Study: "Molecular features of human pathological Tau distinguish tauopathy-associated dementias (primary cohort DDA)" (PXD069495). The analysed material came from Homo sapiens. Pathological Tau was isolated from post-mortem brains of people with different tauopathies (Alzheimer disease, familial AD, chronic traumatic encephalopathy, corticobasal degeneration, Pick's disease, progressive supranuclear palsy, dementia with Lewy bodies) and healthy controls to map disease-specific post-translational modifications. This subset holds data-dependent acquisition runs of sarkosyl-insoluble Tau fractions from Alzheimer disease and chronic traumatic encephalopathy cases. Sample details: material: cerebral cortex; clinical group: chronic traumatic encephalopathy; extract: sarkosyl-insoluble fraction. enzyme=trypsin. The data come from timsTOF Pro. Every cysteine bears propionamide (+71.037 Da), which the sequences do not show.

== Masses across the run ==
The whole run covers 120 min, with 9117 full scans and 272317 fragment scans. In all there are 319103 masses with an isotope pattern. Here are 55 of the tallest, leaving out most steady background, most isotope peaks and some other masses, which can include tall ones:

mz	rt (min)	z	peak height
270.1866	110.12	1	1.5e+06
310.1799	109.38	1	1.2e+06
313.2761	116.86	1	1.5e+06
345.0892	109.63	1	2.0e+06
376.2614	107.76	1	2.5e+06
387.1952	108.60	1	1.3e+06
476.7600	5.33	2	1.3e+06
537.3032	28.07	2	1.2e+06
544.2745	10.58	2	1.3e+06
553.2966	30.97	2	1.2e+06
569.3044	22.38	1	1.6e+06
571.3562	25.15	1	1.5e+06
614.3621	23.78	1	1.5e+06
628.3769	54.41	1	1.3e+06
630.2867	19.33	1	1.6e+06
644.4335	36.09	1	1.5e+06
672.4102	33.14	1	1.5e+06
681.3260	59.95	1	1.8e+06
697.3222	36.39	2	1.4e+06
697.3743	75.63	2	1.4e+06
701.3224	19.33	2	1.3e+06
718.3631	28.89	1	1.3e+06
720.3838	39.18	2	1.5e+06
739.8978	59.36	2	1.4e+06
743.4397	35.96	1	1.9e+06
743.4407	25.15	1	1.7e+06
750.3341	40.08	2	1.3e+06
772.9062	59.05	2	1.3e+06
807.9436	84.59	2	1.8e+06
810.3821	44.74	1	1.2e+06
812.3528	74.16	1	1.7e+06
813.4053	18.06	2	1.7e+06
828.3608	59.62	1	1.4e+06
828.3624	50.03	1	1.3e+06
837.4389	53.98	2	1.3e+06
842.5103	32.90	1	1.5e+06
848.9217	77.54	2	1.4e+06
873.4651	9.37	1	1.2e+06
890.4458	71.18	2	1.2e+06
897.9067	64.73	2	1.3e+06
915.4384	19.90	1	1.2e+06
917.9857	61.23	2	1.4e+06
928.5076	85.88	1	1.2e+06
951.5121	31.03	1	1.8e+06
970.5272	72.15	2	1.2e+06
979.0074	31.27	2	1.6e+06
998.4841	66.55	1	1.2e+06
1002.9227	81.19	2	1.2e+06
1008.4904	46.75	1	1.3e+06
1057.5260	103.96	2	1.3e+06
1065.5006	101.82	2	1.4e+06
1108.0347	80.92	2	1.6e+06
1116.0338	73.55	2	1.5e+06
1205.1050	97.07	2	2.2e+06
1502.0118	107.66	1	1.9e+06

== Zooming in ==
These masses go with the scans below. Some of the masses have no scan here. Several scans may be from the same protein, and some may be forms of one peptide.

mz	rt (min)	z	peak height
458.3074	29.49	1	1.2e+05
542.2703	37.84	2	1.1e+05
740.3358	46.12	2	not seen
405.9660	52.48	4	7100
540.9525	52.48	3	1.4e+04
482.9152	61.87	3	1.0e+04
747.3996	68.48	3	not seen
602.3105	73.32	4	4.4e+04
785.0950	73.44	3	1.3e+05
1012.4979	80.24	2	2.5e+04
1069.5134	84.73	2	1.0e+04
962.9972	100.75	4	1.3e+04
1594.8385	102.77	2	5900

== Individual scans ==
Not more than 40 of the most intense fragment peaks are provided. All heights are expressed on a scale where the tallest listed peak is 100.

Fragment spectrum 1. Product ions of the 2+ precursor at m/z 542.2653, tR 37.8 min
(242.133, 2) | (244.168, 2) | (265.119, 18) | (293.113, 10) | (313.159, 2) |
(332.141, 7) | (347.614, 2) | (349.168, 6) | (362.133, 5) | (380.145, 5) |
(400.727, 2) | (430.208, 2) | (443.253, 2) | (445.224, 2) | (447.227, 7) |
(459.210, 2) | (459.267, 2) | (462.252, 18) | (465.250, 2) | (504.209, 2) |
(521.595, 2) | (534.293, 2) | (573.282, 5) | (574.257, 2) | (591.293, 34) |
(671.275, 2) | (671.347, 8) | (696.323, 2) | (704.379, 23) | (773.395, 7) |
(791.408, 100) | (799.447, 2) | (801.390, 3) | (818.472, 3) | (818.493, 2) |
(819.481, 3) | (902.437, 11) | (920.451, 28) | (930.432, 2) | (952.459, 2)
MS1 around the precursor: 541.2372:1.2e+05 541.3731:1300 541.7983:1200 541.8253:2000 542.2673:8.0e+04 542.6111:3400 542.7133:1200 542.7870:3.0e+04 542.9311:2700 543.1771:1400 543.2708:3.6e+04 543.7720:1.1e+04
Best candidate: YESLELCR, firm, 99%
From: Clathrin heavy chain 1 (CLTC, Q00610)
Ion assignments:
791.408,y6
591.293,y4
920.451,y7
704.379,y5
462.252,y3
265.119,a2
902.437,y7-H2O
293.113,b2
332.141,y2-NH3
773.395,y6-H2O
349.168,y2
573.282,y4-H2O
380.145,b3
362.133,b3-H2O
445.224,y3-NH3
443.253,int. SLEL
459.210,int. ESLE

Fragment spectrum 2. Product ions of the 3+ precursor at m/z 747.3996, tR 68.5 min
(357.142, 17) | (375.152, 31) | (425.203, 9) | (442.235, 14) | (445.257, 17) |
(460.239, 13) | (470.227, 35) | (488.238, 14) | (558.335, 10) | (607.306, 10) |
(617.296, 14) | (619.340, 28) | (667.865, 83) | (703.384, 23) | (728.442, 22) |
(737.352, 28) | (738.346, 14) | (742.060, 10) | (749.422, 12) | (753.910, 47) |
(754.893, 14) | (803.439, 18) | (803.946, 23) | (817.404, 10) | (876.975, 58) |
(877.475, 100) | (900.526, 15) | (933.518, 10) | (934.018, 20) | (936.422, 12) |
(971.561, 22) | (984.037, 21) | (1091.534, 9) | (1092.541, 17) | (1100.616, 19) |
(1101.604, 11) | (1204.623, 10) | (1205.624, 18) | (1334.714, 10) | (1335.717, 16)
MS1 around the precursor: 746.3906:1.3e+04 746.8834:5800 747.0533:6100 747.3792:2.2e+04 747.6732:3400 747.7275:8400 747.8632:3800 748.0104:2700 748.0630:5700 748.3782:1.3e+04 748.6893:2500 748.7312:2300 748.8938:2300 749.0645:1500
Best candidate: SGETIFVTAPHEATAGIIGVNR, firm, 99%
From: Clathrin heavy chain 1 (CLTC, Q00610)
Ion assignments:
877.475,y17++ M+1
667.865,y13++
876.975,y17++
753.910,y15++
470.227,b5-H2O
375.152,b4
619.340,y12++
803.946,y16++ M+1
703.384,y14++
971.561,y10
728.442,y7
984.037,y19++
934.018,y18++ M+1
1100.616,y11
803.439,y16++
357.142,b4-H2O
445.257,y4
1335.717,y13 M+1
900.526,y9
488.238,b5
617.296,b6-H2O
460.239,a5
558.335,y5
933.518,y18++
1334.714,y13
817.404,b8-H2O

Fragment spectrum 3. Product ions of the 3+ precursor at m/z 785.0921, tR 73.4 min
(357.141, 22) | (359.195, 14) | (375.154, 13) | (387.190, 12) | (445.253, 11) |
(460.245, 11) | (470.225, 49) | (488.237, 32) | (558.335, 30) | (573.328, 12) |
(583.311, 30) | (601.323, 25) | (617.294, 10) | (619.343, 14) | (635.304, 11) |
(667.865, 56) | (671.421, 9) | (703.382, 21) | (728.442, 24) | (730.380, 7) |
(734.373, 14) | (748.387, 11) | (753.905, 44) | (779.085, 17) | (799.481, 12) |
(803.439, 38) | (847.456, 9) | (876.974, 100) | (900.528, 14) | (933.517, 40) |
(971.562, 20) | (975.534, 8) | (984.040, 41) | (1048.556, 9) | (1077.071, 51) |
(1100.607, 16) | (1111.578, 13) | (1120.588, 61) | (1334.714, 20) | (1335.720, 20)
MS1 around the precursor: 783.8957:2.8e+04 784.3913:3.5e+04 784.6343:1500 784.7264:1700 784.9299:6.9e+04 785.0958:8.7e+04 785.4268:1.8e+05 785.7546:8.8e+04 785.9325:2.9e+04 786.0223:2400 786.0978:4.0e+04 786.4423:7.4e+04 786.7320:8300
Compared with scan 2, this peptide measures about 113.08 Da heavier. Shared peaks include scan 2's y13, y13++, y14++, y15++, y16++, y17++, y18++ and y19++. Moved by the same mass: scan 2's b4 to 488.237 (b5 here), b5 to 601.323 (b6 here).
Best candidate: ISGETIFVTAPHEATAGIIGVNR, firm, 99%
From: Clathrin heavy chain 1 (CLTC, Q00610)
Ion assignments:
876.974,y17++
1120.588,y22++
667.865,y13++
1077.071,y21++
470.225,b5-H2O
753.905,y15++
984.040,y19++
933.517,y18++
803.439,y16++
488.237,b5
558.335,y5
583.311,b6-H2O
601.323,b6
728.442,y7
703.382,y14++
1335.720,y13 M+1
971.562,y10
1334.714,y13
779.085,precursor-H2O+++
1100.607,y11
619.343,y12++
359.195,a4
900.528,y9
375.154,int. SGET
1111.578,y22-H2O++
387.190,b4
799.481,y8
573.328,a6
445.253,y4
748.387,b7
1048.556,y20++
847.456,b8
671.421,y6
975.534,y19-NH3++
730.380,b7-H2O

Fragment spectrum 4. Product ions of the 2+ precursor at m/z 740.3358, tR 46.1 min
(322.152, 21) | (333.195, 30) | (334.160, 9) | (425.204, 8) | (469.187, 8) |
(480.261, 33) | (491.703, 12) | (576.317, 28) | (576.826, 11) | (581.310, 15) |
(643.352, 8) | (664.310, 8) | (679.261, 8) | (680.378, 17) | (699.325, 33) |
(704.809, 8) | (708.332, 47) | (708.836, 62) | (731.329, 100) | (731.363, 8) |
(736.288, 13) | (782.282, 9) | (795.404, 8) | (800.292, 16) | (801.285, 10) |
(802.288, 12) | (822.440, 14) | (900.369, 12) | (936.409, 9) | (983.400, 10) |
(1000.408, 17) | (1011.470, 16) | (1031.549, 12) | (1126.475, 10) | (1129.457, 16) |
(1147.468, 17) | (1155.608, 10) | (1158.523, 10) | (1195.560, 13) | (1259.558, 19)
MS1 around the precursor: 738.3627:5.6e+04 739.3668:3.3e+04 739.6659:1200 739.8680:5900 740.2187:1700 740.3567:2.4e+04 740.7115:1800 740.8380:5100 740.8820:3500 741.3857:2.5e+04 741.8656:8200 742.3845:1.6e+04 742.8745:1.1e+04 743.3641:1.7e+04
Best candidate: (fo)-AHTMTDDVTFWK, tentative, 45%; else AHT(fo)MTDDVTFWK, speculative, 20%; else anything else, speculative, 35%
Positional isomers that this scan does not fully resolve.
From: Clathrin heavy chain 1 (CLTC, Q00610), if the peptide is right
Ion assignments (best match):
731.329,precursor-H2O++
480.261,y3
333.195,y2
1147.468,b10
680.378,y5
1000.408,b9
1129.457,b10-H2O
800.292,b7
1011.470,y8
581.310,y4
491.703,b9-H2O++
782.282,b7-H2O
469.187,b4
795.404,y6

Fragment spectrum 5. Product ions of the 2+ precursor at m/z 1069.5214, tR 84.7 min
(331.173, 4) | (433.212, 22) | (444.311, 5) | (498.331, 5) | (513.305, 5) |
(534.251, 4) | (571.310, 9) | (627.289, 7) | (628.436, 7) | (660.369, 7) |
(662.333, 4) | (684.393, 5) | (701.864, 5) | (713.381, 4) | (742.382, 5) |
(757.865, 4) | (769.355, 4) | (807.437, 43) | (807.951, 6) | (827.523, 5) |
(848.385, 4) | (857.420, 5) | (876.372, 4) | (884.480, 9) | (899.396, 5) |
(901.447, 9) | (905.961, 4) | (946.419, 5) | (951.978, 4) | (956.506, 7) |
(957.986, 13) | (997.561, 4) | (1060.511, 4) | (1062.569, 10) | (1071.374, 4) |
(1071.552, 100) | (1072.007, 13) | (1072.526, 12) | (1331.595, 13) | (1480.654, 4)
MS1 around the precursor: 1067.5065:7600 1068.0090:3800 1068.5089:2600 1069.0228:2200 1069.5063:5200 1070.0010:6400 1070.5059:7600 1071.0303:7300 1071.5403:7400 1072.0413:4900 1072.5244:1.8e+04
Best candidate: KAVDVFFPPEAQNDFPVAM(ox), speculative, 35%; else KAVDVFFPPEAQNDFP(ox)VAM, speculative, 25%; else anything else, tentative, 40%
Positional isomers that this scan does not fully resolve.
From: Clathrin heavy chain 1 (CLTC, Q00610) (or a close relative), if the peptide is right
Ion assignments (best match):
807.437,b7
433.212,y4
1331.595,y12
660.369,b6
513.305,b5
1060.511,precursor-H2O++

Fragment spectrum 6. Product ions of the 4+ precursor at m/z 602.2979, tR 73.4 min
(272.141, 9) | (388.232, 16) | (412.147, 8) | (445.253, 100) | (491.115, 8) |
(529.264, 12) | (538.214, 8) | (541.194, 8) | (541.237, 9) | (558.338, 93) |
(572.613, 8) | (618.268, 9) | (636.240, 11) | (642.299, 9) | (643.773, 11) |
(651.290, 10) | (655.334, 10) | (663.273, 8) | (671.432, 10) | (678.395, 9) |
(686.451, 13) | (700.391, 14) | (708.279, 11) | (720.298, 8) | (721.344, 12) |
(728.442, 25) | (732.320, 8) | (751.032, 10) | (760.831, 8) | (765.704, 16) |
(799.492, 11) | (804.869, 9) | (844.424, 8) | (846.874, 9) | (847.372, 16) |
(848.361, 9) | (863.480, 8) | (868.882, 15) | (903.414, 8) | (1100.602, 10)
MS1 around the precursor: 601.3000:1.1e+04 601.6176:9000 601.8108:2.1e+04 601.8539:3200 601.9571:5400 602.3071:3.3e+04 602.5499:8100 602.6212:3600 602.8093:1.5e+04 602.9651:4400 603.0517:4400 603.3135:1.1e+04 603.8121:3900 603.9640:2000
Best candidate: ISGETIFVTAPHEATAGIIGVNR plus an iron(III) ion in place of three protons (+52.911 Da), site not determined, tentative, 40%; else anything else, tentative, 60%
From: Clathrin heavy chain 1 (CLTC, Q00610), if the peptide is right
Ion assignments:
445.253,y4
558.338,y5
728.442,y7
388.232,y3
272.141,y2-NH3

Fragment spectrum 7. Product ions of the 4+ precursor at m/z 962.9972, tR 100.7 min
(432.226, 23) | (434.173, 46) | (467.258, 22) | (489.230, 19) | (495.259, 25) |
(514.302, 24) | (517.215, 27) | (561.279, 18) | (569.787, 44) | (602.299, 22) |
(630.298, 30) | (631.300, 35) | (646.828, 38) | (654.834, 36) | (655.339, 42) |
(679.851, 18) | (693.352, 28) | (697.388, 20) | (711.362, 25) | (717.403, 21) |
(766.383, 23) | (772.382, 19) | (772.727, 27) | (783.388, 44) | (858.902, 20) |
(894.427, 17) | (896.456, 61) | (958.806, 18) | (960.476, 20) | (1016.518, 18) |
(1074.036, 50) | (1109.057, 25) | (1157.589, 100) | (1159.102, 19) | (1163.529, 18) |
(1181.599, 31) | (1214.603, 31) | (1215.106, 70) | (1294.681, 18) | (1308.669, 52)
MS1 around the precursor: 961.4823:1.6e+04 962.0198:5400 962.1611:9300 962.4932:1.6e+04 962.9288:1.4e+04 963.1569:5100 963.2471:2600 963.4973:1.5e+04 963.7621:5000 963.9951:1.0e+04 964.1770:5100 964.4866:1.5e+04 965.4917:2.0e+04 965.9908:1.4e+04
Best candidate: FQEHLQLQNLGINPANIGFSTLTMESDKFICIR, good, 90%
From: Clathrin heavy chain 1 (CLTC, Q00610)
Ion assignments:
1157.589,y20++
1215.106,y21++ M+1
896.456,b7
1308.669,b11
783.388,b6
569.787,b9++
655.339,b11++ M+1
654.834,b11++
1181.599,y9
1214.603,y21++
1109.057,y19++
432.226,int. NIGF
561.279,b9-NH3++
1016.518,y17++

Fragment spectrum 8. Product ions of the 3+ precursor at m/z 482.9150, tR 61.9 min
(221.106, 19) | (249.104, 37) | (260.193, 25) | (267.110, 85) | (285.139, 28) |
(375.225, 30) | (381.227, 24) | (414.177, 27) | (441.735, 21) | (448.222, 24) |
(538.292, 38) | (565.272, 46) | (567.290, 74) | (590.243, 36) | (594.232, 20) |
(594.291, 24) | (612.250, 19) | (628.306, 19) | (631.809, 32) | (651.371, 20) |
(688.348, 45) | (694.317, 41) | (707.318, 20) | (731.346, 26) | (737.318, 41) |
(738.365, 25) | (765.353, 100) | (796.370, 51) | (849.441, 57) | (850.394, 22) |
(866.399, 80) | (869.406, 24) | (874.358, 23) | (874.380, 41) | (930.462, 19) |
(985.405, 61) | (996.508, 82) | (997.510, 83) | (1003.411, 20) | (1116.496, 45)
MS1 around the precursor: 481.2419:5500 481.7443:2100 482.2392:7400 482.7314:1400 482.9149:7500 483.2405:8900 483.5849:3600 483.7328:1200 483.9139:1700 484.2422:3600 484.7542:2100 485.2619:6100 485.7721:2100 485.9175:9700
Best candidate: ALEHFT(-h2o)DLYDIK, tentative, 55%; else ALEHFTD(-h2o)LYDIK, speculative, 35%
Positional isomers that this scan does not fully resolve.
From: Clathrin heavy chain 1 (CLTC, Q00610)
Ion assignments (best match):
997.510,y8 M+1
996.508,y8
567.290,y9++
849.441,y7
796.370,b7
688.348,y11++
538.292,y4
631.809,y10++
375.225,y3
414.177,int. EHF
260.193,y2
651.371,y5

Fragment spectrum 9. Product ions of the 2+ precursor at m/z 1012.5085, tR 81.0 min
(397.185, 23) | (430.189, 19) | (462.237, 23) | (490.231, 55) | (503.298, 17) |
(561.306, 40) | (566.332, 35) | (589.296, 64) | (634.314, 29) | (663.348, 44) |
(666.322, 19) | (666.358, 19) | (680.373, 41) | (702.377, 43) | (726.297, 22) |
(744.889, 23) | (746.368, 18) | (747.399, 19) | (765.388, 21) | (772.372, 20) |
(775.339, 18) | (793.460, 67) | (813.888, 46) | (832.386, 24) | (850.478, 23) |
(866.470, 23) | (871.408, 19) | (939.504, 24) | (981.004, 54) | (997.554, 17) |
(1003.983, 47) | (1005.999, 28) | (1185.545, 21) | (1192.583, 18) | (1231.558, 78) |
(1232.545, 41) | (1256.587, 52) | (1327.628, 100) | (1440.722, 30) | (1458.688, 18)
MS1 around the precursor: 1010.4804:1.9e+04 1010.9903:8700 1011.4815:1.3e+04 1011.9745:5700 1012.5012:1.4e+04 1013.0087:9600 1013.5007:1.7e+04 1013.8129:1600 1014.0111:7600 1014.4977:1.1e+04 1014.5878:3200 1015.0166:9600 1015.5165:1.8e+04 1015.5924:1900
Best candidate: LGINPANIGFSTLTM(ox)ESDK, good, 90%
From: Clathrin heavy chain 1 (CLTC, Q00610) (or a close relative)
Ion assignments:
1327.628,y12-NH3
1231.558,y11
793.460,b8
1003.983,precursor-NH3++
813.888,y15++
663.348,b7-NH3
680.373,b7
566.332,b6
850.478,b9
397.185,int. NPAN
726.297,y6
1458.688,y13
997.554,b10

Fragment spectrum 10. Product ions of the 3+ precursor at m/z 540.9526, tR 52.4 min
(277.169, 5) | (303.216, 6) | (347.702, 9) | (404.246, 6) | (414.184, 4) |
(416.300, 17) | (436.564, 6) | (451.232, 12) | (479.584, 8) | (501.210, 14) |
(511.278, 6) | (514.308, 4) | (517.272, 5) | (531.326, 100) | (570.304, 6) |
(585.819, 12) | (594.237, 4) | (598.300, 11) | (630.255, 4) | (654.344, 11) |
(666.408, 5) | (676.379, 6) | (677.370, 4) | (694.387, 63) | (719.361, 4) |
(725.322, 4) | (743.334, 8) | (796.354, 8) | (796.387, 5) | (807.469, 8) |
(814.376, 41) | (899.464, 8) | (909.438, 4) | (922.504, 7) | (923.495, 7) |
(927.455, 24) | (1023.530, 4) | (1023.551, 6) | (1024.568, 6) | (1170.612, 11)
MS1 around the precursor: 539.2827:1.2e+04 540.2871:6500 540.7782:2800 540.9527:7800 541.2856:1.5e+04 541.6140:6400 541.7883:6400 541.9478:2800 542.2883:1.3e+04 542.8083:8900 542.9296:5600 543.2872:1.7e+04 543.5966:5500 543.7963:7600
Best candidate: ALEHFTDLYDIKR, firm, 99%
From: Clathrin heavy chain 1 (CLTC, Q00610)
Ion assignments:
531.326,y4
694.387,y5
814.376,b7
927.455,b8
416.300,y3
501.210,int. HFTD
585.819,y9++
451.232,b4
598.300,b5
654.344,y10++
1170.612,y9
347.702,y5++
807.469,y6
899.464,a8
922.504,y7
436.564,y10+++
1023.551,y8
303.216,y2
676.379,y5-H2O
404.246,y6++
570.304,a5
517.272,y12+++
677.370,y5-NH3

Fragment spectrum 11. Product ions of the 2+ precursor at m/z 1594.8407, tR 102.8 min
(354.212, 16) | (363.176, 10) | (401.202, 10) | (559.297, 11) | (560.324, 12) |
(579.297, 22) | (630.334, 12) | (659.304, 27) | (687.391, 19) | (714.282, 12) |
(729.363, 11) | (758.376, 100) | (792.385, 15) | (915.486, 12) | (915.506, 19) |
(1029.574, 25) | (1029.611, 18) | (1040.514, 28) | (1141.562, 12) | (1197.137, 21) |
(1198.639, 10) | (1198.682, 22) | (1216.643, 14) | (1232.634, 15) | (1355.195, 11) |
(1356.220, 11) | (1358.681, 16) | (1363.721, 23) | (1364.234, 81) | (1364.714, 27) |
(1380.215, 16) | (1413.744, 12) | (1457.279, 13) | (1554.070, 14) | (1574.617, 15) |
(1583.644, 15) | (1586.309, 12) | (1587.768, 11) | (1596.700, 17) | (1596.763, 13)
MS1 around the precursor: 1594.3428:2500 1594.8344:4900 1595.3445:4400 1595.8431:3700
Best candidate: FQSVPAQPGQTSPLLQ(deam)YFGILLDQGQLNK, fair, 65%; else FQSVPAQPGQTSPLLQYFGILLDQGQLNK via the M+1 peak, speculative, 10%; else anything else, speculative, 25%
Either deamidation, or the instrument picked a heavier isotope.
From: Clathrin heavy chain 1 (CLTC, Q00610), if the peptide is right
Ion assignments (best match):
758.376,b7
1364.234,y25++
1040.514,b10
1198.682,y11
687.391,y6
1457.279,y27++
915.486,y8
630.334,b6
1141.562,b11
1413.744,y26++
1586.309,precursor-NH3++
1355.195,y25-H2O++
559.297,b5

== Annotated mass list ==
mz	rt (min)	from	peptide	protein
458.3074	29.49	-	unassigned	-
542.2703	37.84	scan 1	YESLELCR	CLTC
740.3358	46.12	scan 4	(fo)-AHTMTDDVTFWK (only a guess)	CLTC, if the peptide is right
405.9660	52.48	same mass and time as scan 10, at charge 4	ALEHFTDLYDIKR	CLTC
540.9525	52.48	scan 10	ALEHFTDLYDIKR	CLTC
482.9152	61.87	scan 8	ALEHFT(-h2o)DLYDIK (site uncertain)	CLTC
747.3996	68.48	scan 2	SGETIFVTAPHEATAGIIGVNR	CLTC
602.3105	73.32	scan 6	ISGETIFVTAPHEATAGIIGVNR, carrying an iron(III) ion in place of three protons (+52.911 Da) at an undetermined site (only a guess)	CLTC, if the peptide is right
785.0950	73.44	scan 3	ISGETIFVTAPHEATAGIIGVNR	CLTC
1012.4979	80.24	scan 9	LGINPANIGFSTLTM(ox)ESDK	CLTC (or a close relative)
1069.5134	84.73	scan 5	KAVDVFFPPEAQNDFPVAM(ox) (only a guess)	CLTC (or a close relative), if the peptide is right
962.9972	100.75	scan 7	FQEHLQLQNLGINPANIGFSTLTMESDKFICIR	CLTC
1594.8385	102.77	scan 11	FQSVPAQPGQTSPLLQ(deam)YFGILLDQGQLNK (uncertain)	CLTC, if the peptide is right

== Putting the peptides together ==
- Scans 1, 2, 3, 7, 8, 9 and 10: 7 peptides of Clathrin heavy chain 1 (CLTC, Q00610). These scans cover residues 9-41, 298-320, 430-437 and 626-638 of its 1675 residues. 1 of the peptides could also come from a close relative. Scans 4, 5, 6 and 11 may belong here too.